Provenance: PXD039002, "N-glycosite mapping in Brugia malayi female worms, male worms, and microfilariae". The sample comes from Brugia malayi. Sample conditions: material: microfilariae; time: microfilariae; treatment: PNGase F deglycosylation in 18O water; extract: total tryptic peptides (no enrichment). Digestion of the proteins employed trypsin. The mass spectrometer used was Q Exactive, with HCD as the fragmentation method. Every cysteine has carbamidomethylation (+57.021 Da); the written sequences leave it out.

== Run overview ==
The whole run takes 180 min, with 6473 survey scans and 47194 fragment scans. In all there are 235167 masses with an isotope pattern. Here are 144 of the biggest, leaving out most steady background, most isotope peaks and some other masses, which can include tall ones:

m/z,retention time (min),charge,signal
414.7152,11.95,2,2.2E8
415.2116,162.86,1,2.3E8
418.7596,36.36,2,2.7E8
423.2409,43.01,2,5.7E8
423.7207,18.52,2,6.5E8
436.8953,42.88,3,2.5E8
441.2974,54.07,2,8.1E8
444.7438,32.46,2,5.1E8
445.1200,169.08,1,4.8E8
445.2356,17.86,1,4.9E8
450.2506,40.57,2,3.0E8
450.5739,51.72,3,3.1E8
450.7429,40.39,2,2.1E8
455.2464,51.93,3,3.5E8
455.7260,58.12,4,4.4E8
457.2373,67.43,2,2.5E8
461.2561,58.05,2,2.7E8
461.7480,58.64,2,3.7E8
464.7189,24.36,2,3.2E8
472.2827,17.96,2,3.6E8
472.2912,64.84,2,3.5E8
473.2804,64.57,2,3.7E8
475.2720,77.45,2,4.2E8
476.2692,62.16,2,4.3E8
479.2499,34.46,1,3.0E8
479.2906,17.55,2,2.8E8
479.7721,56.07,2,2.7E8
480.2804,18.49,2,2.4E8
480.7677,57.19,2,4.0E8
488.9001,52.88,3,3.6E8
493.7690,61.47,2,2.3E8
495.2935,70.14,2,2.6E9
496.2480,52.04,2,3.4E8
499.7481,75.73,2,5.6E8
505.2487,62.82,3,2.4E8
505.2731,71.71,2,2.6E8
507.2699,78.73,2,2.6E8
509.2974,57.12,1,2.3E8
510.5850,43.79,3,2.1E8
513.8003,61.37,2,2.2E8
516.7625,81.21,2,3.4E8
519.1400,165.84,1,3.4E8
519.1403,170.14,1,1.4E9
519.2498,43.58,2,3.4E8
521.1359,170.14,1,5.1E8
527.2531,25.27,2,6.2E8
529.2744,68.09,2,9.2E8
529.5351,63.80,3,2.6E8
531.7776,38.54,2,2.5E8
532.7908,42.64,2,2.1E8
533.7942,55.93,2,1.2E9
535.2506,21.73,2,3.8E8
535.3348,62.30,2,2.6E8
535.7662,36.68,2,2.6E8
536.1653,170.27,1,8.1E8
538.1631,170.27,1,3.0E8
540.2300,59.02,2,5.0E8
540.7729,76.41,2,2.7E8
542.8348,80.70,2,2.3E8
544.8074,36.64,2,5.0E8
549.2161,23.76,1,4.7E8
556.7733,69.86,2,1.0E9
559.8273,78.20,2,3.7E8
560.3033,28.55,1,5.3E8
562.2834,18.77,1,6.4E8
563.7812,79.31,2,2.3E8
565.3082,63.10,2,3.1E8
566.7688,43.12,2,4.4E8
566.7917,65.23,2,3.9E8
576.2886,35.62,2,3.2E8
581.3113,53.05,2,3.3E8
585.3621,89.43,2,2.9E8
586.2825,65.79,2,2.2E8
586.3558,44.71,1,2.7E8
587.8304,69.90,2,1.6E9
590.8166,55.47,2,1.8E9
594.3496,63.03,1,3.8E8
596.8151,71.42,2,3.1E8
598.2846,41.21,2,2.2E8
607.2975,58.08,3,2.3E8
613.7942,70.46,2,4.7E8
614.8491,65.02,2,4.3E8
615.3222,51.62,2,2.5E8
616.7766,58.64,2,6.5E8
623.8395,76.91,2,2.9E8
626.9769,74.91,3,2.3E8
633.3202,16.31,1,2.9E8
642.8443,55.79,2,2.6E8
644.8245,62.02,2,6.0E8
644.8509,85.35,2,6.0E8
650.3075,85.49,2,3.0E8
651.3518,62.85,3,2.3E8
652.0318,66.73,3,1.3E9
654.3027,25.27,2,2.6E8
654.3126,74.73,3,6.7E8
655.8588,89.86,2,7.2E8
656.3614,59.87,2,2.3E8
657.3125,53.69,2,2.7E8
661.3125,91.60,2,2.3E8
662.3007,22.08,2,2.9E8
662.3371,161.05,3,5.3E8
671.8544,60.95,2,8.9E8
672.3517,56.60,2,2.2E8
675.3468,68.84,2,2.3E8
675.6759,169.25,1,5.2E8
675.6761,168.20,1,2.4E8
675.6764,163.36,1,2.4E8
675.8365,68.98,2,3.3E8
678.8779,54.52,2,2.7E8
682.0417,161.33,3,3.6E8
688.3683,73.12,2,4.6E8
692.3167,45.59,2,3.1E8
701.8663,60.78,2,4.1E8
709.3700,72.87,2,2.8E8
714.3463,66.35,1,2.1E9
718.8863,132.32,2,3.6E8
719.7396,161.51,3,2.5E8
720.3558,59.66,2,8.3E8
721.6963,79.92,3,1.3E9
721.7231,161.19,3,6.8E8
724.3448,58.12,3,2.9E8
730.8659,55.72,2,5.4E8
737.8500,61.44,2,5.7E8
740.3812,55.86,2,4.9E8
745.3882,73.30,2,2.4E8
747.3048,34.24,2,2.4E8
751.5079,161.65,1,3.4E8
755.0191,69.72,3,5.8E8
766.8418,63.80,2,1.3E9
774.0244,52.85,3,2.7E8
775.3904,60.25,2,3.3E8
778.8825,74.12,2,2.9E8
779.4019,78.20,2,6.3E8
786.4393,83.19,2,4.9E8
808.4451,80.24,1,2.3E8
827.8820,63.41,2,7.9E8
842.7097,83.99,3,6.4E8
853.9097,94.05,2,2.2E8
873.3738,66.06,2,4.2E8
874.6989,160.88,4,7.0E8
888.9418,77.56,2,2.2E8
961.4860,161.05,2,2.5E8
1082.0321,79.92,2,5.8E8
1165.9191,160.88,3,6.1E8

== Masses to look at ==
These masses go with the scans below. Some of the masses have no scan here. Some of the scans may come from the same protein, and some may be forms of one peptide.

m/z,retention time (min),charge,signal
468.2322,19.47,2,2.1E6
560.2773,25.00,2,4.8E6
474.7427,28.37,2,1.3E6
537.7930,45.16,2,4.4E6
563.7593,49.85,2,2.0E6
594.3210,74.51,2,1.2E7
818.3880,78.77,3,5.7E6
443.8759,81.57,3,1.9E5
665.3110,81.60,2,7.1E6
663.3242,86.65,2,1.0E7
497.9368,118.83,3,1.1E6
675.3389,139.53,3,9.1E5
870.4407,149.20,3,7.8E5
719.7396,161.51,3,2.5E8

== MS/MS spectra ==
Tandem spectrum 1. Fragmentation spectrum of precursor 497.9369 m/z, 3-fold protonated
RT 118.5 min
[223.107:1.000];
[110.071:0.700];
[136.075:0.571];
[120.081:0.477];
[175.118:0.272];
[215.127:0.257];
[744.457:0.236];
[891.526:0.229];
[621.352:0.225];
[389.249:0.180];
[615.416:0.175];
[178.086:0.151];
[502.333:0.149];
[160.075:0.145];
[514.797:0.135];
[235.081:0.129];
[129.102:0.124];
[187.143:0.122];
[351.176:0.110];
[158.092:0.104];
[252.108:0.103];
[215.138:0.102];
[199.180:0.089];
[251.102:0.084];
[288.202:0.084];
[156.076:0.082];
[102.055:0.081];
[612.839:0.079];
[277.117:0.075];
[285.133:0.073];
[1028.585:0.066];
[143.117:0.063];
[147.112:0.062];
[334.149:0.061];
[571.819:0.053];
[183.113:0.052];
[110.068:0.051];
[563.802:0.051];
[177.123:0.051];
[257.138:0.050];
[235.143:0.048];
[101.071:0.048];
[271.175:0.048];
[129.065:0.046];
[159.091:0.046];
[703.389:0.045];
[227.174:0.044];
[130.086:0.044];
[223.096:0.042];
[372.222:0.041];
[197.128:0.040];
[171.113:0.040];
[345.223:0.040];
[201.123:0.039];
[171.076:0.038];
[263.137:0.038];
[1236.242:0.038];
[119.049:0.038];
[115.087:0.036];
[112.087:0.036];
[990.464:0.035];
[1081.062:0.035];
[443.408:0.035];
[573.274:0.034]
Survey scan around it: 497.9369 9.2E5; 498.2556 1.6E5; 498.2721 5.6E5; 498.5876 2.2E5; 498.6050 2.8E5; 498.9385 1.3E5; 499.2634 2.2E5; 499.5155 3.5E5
Interpreted peaks: y1 +R (175.118); y2 +L (288.202); y3 +T (389.249); y4 +I (502.333); y5 +L (615.416); y6 +E (744.457); y7 +F (891.526); y8 +H (1028.585); y8++ (514.797); y9++ +N (571.819); y10++ +V (621.352); b2 +SY (251.102); b8 (990.464); y1-NH3 (158.092); y2-NH3 (271.175); y3-NH3 (372.222); y10-NH3++ (612.839); a2 (223.107); int IT-CO (187.143); int IT-H2O (197.128); int LI-CO (199.180); int IT (215.138); int LI (227.174); int YV-CO (235.143); int NH (252.108); int HF-CO (257.138); int YV (263.137); int FE (277.117); int HF (285.133); int VNH (351.176); imm E (102.055); imm H (110.071); imm R-NH3 (112.087); imm F (120.081); imm Y (136.075)
Peptide call: SYVNHFELITLR
Conf.: confident, 99%
Protein: Bm3368, isoform a (Bm3368, A0A0J9XWM0)

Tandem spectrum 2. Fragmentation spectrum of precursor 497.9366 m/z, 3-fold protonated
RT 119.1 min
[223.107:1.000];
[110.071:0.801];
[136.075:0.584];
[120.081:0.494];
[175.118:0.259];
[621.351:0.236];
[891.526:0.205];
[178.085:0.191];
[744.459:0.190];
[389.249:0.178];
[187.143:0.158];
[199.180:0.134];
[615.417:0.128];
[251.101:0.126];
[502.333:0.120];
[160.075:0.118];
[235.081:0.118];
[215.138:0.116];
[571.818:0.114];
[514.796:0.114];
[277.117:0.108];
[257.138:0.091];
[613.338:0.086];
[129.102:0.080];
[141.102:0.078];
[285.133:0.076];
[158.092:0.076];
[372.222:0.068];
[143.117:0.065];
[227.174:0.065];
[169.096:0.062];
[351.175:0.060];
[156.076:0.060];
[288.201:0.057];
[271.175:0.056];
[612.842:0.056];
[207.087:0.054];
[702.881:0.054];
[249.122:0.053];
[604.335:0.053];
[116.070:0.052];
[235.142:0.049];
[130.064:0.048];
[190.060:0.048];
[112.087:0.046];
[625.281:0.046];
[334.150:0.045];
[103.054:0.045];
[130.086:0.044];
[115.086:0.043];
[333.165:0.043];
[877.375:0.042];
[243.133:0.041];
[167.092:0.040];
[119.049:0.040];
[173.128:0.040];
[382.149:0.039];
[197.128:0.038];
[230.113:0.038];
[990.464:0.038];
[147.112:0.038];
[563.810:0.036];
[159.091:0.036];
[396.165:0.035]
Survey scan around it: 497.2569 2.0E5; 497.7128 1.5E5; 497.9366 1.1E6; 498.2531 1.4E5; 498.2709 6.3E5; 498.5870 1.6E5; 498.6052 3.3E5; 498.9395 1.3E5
Same precursor as scan 1. The peaks in common include that scan's y3, y4, y5, y6, y7, y8++, y9++ and y10++.
Interpreted peaks: y1 +R (175.118); y2 +L (288.201); y3 +T (389.249); y4 +I (502.333); y5 +L (615.417); y6 +E (744.459); y7 +F (891.526); y8++ +H (514.796); y9++ +N (571.818); y10++ +V (621.351); y11++ +Y (702.881); b2 +SY (251.101); b7 (877.375); b8 +L (990.464); y1-NH3 (158.092); y2-NH3 (271.175); y3-NH3 (372.222); y10-NH3++ (612.842); a2 (223.107); int IT-CO (187.143); int IT-H2O (197.128); int LI-CO (199.180); int IT (215.138); int LI (227.174); int EL (243.133); int FE-CO (249.122); int HF-CO (257.138); int FE (277.117); int HF (285.133); int VNH (351.175); imm H (110.071); imm R-NH3 (112.087); imm F (120.081); imm Y (136.075)
Peptide call: SYVNHFELITLR
Conf.: confident, 99%
Protein: Bm3368, isoform a (Bm3368, A0A0J9XWM0)

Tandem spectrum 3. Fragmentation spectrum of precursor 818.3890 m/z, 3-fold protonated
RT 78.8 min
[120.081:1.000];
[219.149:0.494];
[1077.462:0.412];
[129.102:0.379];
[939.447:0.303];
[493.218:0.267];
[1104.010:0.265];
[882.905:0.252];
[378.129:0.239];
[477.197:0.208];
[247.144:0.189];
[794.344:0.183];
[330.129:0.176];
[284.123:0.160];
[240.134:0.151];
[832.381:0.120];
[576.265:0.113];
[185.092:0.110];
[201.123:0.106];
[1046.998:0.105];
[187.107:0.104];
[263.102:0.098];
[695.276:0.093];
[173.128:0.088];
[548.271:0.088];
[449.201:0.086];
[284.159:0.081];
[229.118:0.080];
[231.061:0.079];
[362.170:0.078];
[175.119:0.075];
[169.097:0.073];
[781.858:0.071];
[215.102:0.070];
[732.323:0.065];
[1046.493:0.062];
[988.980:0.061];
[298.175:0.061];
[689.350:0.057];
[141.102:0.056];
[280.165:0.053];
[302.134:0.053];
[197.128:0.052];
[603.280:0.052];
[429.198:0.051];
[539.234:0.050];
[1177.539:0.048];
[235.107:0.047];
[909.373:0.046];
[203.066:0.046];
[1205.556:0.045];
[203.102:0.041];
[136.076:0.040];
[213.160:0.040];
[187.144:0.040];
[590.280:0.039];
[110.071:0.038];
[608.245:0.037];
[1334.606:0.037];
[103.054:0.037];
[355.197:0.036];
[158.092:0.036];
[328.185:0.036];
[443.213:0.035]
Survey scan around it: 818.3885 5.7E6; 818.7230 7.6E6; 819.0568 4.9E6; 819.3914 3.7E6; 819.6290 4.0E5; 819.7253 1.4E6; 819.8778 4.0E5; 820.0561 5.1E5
Interpreted peaks: y1 +R (175.119); y4 +ACS (493.218); y5 +D (608.245); y6 +S (695.276); y7 +V (794.344); y8 +D (909.373); y10 +PA (1077.462); y10++ (539.234); y11 +K (1205.556); y11++ (603.280); y12 +E (1334.606); y13++ +E (732.323); y14++ +V (781.858); y15++ +T (832.381); y16++ +T (882.905); y17++ +I (939.447); y18++ +V (988.980); y19++ +D (1046.493); y20++ +D (1104.010); y21++ +F (1177.539); b2 +VF (247.144); b3 +D (362.170); b4 +D (477.197); b5 +V (576.265); b6 +I (689.350); y1-NH3 (158.092); a2 (219.149); a4 (449.201); a5 (548.271); int PA-CO (141.102); int PA (169.097); int TV-CO (173.128); int TT-H2O (185.092); int VS (187.107); int TV (201.123); int SD (203.066); int TT (203.102); int VI (213.160); int DV (215.102); int VE (229.118); int DD (231.061); int FD-CO (235.107); int FD (263.102); int PAD (284.123); int DVS (302.134); int DVI (328.185); int DDV (330.129); int EKP (355.197); int FDD (378.129); int DDVI (443.213); imm F (120.081); y19++ isotope (1046.998)
Peptide call: VFDDVITTVEEKPADVSDACSR
Conf.: confident, 99%
Protein: BMA-GLB-25 (bma-glb-25, A0A0K0JJK3)

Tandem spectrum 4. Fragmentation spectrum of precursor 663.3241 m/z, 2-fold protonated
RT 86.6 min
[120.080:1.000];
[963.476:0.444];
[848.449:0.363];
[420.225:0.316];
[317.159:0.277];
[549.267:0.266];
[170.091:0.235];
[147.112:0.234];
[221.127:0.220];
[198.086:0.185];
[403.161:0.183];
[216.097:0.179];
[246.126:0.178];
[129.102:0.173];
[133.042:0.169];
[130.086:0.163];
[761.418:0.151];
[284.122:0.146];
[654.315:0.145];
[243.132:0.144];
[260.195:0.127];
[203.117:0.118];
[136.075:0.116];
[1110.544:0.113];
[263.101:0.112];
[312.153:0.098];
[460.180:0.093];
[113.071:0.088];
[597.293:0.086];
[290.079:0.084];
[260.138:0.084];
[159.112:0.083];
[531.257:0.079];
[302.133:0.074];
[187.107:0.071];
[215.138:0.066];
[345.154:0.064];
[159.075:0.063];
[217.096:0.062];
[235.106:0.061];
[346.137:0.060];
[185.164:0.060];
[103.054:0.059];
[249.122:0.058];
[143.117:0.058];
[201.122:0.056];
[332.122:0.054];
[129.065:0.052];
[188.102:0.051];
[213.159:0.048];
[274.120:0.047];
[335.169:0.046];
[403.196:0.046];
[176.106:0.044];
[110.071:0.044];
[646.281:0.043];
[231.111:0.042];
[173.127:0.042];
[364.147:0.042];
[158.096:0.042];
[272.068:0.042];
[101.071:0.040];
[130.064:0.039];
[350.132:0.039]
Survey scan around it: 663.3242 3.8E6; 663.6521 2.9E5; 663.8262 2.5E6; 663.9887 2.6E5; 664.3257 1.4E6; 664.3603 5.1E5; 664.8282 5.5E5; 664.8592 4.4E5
Interpreted peaks: y1 +K (147.112); y2 +L (260.195); y3 +C (420.225); y4 +E (549.267); y6 +VL (761.418); y7 +S (848.449); y8 +D (963.476); y9 +F (1110.544); b3 +GGT (216.097); y1-H2O (129.102); y1-NH3 (130.086); y3-NH3 (403.196); y4-H2O (531.257); y10-H2O++ (597.293); b3-H2O (198.086); b4-H2O (345.154); b5-H2O (460.180); b7-H2O (646.281); a3 (188.102); precursor-H2O++ (654.315); int GT (159.075); int SV-CO (159.112); int VL-CO (185.164); int SV (187.107); int VL (213.159); int LE-CO (215.138); int TF-CO (221.127); int TF-H2O (231.111); int FD-CO (235.106); int LE (243.132); int CL-CO (246.126); int TF (249.122); int FD (263.101); int EC-H2O (272.068); int CL (274.120); int DSV-H2O (284.122); int EC (290.079); int DSV (302.133); int FDS-H2O (332.122); int TFD-H2O (346.137); int FDS (350.132); int TFD (364.147); int LEC (403.161); imm F (120.080); imm C(cam) (133.042)
Peptide call: GGTFDSVLECLK
Conf.: confident, 99%
Protein: Bm3368, isoform a (Bm3368, A0A0J9XWM0)

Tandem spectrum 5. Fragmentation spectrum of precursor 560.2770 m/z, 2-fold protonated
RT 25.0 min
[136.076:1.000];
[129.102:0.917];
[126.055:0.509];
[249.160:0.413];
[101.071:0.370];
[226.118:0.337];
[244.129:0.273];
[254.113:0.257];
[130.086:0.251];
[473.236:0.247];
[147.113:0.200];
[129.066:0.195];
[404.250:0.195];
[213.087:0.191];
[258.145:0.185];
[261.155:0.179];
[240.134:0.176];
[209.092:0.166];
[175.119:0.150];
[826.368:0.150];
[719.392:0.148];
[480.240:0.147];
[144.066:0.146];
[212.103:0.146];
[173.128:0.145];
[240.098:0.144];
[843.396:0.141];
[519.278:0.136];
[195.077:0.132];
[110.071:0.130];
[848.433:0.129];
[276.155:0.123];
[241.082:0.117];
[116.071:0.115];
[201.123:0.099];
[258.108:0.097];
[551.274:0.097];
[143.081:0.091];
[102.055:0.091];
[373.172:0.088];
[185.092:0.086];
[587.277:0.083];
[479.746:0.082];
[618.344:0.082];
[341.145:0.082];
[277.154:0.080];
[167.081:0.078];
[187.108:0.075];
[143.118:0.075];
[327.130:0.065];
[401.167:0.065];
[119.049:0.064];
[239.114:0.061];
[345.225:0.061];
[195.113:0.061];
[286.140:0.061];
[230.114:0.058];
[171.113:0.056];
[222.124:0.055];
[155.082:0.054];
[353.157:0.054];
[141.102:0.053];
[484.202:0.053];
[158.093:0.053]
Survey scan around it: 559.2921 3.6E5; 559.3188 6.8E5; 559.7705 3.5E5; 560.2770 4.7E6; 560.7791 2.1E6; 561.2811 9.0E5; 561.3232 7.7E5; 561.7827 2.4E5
Interpreted peaks: y1 +K (147.113); y2 +N (261.155); y4 +PD (473.236); y5 +N (587.277); y7 +QQ (843.396); b2 +YL (277.154); y1-H2O (129.102); y1-NH3 (130.086); y2-NH3 (244.129); y7-NH3 (826.368); a2 (249.160); precursor-H2O++ (551.274); int NPD (327.130); imm Q (101.071); imm Y (136.076)
Peptide call: YLQQNPDNK
Conf.: confident, 99%
Protein: BMA-GLB-25 (bma-glb-25, A0A0K0JJK3)

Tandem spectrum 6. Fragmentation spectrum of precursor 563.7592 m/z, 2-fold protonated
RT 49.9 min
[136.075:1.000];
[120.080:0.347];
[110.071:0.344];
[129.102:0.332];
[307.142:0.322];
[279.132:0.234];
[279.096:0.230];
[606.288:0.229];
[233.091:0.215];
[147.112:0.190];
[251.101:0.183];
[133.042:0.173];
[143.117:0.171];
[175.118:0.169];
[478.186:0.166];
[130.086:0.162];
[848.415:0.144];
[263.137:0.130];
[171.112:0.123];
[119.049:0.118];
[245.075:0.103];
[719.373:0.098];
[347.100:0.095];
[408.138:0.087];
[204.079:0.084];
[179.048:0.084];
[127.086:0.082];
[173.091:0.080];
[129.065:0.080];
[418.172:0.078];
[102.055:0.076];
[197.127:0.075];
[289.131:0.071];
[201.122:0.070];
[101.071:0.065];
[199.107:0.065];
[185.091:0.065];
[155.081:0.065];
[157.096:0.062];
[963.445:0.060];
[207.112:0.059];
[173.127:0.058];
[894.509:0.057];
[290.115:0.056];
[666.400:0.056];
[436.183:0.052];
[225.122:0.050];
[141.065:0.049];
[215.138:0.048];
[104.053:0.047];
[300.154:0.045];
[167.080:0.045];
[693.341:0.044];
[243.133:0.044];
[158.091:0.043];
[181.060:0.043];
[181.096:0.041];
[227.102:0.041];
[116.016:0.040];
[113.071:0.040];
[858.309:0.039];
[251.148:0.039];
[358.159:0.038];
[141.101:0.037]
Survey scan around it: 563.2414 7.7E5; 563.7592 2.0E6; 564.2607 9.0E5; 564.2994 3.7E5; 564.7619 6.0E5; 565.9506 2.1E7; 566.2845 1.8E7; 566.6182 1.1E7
Interpreted peaks: y1 +K (147.112); y2 +C (307.142); y3 +E (436.183); y5 +GL (606.288); y6 +L (719.373); y7 +E (848.415); y8 +D (963.445); b2 +YD (279.096); b3 +E (408.138); y1-H2O (129.102); y1-NH3 (130.086); y2-H2O (289.131); y2-NH3 (290.115); y3-H2O (418.172); a2 (251.101); int ELG (300.154); int DEL (358.159); imm E (102.055); imm C(cam) (133.042); imm Y (136.075)
Peptide call: YDELGLECK
Conf.: confident, 99%
Protein: Bm3368, isoform a (Bm3368, A0A0J9XWM0)

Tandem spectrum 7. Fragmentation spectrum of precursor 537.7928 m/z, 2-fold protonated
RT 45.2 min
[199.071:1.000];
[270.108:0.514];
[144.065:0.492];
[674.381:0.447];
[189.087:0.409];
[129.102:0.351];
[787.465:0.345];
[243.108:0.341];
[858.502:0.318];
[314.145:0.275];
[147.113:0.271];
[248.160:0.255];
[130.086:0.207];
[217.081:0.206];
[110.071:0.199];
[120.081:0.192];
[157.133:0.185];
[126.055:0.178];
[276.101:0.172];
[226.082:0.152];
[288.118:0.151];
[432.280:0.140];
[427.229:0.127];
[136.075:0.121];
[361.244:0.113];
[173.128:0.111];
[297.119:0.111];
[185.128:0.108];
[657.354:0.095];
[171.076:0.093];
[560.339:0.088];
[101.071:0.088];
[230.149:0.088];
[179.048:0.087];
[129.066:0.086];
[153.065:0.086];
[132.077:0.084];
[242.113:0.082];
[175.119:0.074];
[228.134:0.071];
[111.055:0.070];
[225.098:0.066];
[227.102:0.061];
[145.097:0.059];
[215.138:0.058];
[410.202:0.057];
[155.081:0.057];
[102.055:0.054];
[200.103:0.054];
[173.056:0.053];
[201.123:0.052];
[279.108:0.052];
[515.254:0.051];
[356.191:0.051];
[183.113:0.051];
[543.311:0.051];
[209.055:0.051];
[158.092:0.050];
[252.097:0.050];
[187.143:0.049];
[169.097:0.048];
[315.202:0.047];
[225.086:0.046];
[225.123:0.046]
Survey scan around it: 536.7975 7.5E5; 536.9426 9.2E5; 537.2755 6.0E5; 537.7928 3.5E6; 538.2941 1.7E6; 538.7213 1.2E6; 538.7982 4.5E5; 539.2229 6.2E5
Interpreted peaks: y1 +K (147.113); y2 +T (248.160); y3 +L (361.244); y4 +A (432.280); y5 +Q (560.339); y6 +N (674.381); y7 +L (787.465); y8 +A (858.502); b2 +DT (217.081); b3 +A (288.118); y1-H2O (129.102); y1-NH3 (130.086); y2-H2O (230.149); y5-NH3 (543.311); y6-NH3 (657.354); b2-H2O (199.071); b3-H2O (270.108); a2 (189.087); int AL-CO (157.133); int AL (185.128); int LT-CO (187.143); int QA (200.103); int LT (215.138); int LN (228.134); int NQ (243.108); int NQA (314.145); int LNQ (356.191); int ALNQ (427.229); imm Q (101.071)
Peptide call: DTALNQALTK
Conf.: confident, 99%
Protein: Bm3368, isoform a (Bm3368, A0A0J9XWM0)

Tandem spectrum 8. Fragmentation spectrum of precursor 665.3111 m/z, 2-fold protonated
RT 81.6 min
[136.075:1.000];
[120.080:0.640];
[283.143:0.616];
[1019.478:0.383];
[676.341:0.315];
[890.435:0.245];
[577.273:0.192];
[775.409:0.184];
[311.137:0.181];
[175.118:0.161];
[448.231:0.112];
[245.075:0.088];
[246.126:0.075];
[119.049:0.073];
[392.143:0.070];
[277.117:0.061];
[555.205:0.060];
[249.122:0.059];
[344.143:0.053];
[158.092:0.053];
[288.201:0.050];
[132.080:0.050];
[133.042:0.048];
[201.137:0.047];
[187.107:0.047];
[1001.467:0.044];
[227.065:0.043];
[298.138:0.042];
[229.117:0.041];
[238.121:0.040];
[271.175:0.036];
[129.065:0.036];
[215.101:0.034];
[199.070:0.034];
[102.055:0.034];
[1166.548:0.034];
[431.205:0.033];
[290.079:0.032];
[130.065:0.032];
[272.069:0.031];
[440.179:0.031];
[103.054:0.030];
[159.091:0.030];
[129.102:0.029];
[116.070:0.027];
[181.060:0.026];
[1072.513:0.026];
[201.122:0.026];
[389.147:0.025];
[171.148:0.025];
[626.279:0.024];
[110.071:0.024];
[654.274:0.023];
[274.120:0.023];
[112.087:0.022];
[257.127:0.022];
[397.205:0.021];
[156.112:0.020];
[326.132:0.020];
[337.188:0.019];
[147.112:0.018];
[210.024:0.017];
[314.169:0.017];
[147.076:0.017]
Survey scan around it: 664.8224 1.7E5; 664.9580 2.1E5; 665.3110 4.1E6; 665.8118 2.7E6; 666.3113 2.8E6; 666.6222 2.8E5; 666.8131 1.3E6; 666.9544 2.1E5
Interpreted peaks: y1 +R (175.118); y2 +L (288.201); y3 +C (448.231); y4 +E (577.273); y5 +V (676.341); y6 +V (775.409); y7 +D (890.435); y8 +E (1019.478); y9 +F (1166.548); b2 +YF (311.137); b3 +E (440.179); b4 +D (555.205); b5 +V (654.274); y1-NH3 (158.092); y2-NH3 (271.175); y3-NH3 (431.205); y8-H2O (1001.467); a2 (283.143); a5 (626.279); int DV-CO (187.107); int VE-CO (201.122); int DV (215.101); int ED-H2O (227.065); int VE (229.117); int ED (245.075); int CL-CO (246.126); int FE-CO (249.122); int EC-H2O (272.069); int CL (274.120); int FE (277.117); int EC (290.079); int DVV (314.169); int EDV-H2O (326.132); int EDV (344.143); int VEC (389.147); int FED (392.143); imm E (102.055); imm R-NH3 (112.087); imm F (120.080); imm C(cam) (133.042); imm Y (136.075)
Peptide call: YFEDVVECLR
Conf.: confident, 99%
Protein: Bm3368, isoform a (Bm3368, A0A0J9XWM0)

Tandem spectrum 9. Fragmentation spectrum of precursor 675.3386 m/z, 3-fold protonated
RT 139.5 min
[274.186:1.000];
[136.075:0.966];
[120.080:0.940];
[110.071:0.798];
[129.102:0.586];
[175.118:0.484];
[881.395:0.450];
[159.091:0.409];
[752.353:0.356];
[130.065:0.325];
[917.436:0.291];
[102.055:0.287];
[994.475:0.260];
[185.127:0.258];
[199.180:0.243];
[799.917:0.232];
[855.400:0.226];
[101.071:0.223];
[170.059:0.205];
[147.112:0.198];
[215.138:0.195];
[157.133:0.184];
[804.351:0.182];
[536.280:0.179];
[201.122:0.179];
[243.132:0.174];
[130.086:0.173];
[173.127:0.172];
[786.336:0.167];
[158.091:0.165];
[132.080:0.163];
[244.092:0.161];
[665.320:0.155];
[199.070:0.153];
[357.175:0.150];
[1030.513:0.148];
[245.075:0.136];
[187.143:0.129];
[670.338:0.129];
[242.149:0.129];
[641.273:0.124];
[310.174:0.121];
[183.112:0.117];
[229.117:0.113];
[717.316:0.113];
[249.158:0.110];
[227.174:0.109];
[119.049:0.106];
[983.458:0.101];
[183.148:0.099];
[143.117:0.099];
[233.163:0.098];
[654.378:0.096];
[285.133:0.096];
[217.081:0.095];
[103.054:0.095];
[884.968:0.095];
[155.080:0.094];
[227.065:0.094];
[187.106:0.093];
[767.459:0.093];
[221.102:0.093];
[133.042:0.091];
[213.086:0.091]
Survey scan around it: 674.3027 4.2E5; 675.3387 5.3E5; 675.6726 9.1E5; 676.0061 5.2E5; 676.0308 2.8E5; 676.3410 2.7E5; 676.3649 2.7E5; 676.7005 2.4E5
Interpreted peaks: y1 +R (175.118); y2 +V (274.186); y4 +FD (536.280); y5 +E (665.320); y6 +S (752.353); y7 +E (881.395); y8 +L (994.475); b6 (717.316); b7 +S (804.351); b8 +I (917.436); b9 +I (1030.513); y1-NH3 (158.091); b7-H2O (786.336); a1 (133.042); imm E (102.055); imm F (120.080)
Peptide call: CKDEIASIILESEFDVR
Conf.: confident, 98%
Protein: Bm3368, isoform a (Bm3368, A0A0J9XWM0)

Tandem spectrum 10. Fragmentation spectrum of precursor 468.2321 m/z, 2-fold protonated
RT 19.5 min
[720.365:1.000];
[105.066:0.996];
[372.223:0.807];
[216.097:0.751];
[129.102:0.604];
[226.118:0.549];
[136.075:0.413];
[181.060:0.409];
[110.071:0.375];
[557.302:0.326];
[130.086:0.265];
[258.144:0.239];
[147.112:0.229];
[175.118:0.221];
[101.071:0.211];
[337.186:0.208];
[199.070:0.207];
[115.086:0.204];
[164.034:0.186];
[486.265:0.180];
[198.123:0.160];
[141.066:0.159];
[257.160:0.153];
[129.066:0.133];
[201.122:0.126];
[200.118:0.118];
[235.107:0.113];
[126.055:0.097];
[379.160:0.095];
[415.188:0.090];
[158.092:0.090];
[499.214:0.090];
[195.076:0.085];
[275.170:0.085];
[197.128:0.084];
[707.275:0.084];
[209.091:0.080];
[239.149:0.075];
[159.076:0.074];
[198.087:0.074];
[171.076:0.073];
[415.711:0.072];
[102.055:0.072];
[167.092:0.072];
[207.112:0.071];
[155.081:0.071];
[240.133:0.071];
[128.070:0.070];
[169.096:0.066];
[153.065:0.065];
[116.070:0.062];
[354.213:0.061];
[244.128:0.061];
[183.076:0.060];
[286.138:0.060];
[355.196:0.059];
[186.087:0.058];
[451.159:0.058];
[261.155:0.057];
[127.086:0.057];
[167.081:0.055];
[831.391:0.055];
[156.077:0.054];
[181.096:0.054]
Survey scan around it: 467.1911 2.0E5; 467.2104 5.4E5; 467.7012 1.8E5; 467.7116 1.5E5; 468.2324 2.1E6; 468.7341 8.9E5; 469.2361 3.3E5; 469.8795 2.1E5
Interpreted peaks: y1 +K (147.112); y2 +Q (275.170); y3 +P (372.223); y4 +N (486.265); y5 +A (557.302); y6 +Y (720.365); b2 +SQ (216.097); b3 +Y (379.160); y1-H2O (129.102); y1-NH3 (130.086); y2-H2O (257.160); y2-NH3 (258.144); y3-H2O (354.213); y3-NH3 (355.196); y7-NH3 (831.391); b2-H2O (198.087); b2-NH3 (199.070); int AN-CO (158.092); int AN (186.087); int PQ-CO (198.123); int YA-CO (207.112); int PQ (226.118); int YA (235.107); imm Q (101.071); imm Y (136.075)
Peptide call: SQYANPQK
Conf.: confident, 99%
Protein: Bm3368, isoform a (Bm3368, A0A0J9XWM0)

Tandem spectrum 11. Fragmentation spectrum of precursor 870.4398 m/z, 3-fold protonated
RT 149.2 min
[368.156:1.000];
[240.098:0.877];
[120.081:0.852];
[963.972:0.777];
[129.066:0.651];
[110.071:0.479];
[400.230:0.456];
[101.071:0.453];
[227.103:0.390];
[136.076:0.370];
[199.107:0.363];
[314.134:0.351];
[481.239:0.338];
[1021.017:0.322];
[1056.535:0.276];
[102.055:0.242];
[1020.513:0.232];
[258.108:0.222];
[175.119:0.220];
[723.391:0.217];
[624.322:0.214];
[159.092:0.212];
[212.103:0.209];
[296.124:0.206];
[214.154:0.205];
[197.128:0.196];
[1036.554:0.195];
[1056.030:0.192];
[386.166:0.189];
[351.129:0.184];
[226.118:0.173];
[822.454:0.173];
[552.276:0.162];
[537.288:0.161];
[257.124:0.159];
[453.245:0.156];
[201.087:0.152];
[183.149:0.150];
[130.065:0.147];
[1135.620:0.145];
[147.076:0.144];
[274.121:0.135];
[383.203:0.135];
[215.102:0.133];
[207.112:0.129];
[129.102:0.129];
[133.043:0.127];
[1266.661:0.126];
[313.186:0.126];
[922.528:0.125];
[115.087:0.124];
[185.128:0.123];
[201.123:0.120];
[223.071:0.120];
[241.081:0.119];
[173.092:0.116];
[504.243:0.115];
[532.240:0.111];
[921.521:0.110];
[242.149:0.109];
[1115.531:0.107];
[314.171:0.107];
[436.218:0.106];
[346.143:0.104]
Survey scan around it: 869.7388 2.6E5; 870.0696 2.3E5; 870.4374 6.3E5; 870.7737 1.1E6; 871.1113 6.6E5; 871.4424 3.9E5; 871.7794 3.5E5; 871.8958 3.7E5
Interpreted peaks: y1 +R (175.119); y3 +PQ (400.230); y4 +H (537.288); y5 +S (624.322); y6 +V (723.391); y7 +V (822.454); y8 +V (921.521); y9 +D (1036.554); y10 +V (1135.620); y11 +M (1266.661); y17++ (963.972); y18++ +L (1020.513); y19++ +A (1056.030); b2 +EQ (258.108); b3 +Q (386.166); y3-NH3 (383.203); b2-H2O (240.098); b2-NH3 (241.081); b3-H2O (368.156); b4-H2O (481.239); b5-H2O (552.276); a1 (102.055); int AE-CO (173.092); int IA (185.128); int PE-CO (199.107); int AE (201.087); int QI-CO (214.154); int VD (215.102); int PQ (226.118); int PE (227.103); int QI (242.149); int QQ (257.124); int PES-H2O (296.124); int QIA (313.186); int PES (314.134); int VDV (314.171); int MVD (346.143); int PESFA (532.240); imm Q (101.071); imm H (110.071); imm F (120.081); y8 isotope (922.528); y18++ isotope (1021.017); y19++ isotope (1056.535)
Peptide call: EQQIALPESFAEMVDVVVSHPQR
Conf.: confident, 99%
Protein: Bm3368, isoform a (Bm3368, A0A0J9XWM0)

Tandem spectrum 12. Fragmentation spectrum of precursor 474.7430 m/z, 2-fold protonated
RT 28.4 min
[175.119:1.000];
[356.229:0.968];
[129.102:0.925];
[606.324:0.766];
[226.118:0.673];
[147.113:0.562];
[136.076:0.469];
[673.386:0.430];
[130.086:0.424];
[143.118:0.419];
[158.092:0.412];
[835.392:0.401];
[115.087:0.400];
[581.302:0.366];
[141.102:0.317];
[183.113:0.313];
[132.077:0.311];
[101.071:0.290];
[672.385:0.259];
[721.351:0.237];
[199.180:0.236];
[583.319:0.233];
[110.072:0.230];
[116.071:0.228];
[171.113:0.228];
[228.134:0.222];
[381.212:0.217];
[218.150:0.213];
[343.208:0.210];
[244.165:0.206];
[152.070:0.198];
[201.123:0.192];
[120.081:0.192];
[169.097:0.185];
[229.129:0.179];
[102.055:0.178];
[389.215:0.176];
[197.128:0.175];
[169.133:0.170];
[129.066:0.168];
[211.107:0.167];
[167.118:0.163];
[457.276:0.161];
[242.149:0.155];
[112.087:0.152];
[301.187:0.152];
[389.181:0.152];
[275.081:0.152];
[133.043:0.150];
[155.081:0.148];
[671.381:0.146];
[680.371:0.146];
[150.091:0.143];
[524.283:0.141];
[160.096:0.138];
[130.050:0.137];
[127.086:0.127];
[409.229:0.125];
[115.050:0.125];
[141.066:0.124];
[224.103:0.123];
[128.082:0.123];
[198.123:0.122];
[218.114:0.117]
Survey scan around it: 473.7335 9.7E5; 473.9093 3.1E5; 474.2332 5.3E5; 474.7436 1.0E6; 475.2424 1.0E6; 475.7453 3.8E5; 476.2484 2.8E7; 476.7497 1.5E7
Interpreted peaks: y1 +K (147.113); y2 +A (218.150); y3 +Y (381.212); y5 +PQ (606.324); y6 +D (721.351); y7 +N (835.392); b2 +IN (228.134); y1-H2O (129.102); y1-NH3 (130.086); y2-NH3 (201.123); b2-NH3 (211.107); int PQY (389.181); imm Q (101.071); imm Y (136.076)
Peptide call: INDPQYAK
Conf.: confident, 98%
Protein: Bm3368, isoform a (Bm3368, A0A0J9XWM0)

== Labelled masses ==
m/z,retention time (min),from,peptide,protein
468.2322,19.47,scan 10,SQYANPQK,"Bm3368, isoform a (A0A0J9XWM0)"
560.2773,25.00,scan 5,YLQQNPDNK,bma-glb-25
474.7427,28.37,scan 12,INDPQYAK,"Bm3368, isoform a (A0A0J9XWM0)"
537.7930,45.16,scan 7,DTALNQALTK,"Bm3368, isoform a (A0A0J9XWM0)"
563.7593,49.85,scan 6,YDELGLECK,"Bm3368, isoform a (A0A0J9XWM0)"
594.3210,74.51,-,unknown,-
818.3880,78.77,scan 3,VFDDVITTVEEKPADVSDACSR,bma-glb-25
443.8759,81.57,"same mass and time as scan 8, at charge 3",YFEDVVECLR,"Bm3368, isoform a (A0A0J9XWM0)"
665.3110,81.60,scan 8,YFEDVVECLR,"Bm3368, isoform a (A0A0J9XWM0)"
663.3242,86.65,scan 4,GGTFDSVLECLK,"Bm3368, isoform a (A0A0J9XWM0)"
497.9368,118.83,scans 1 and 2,SYVNHFELITLR,"Bm3368, isoform a (A0A0J9XWM0)"
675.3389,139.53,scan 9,CKDEIASIILESEFDVR,"Bm3368, isoform a (A0A0J9XWM0)"
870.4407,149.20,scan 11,EQQIALPESFAEMVDVVVSHPQR,"Bm3368, isoform a (A0A0J9XWM0)"
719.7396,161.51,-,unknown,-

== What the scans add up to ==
- Scans 1, 2, 4, 6, 7, 8, 9, 10, 11 and 12: 9 peptides of Bm3368, isoform a (Bm3368, A0A0J9XWM0). These scans cover residues 679-688, 730-741, 842-851, 854-862, 959-966, 979-986, 994-1010, 1035-1046 and 1138-1160 of its 1195 residues.
- Scans 3 and 5: 2 peptides of BMA-GLB-25 (bma-glb-25, A0A0K0JJK3). These scans cover residues 75-83 and 116-137 of its 201 residues.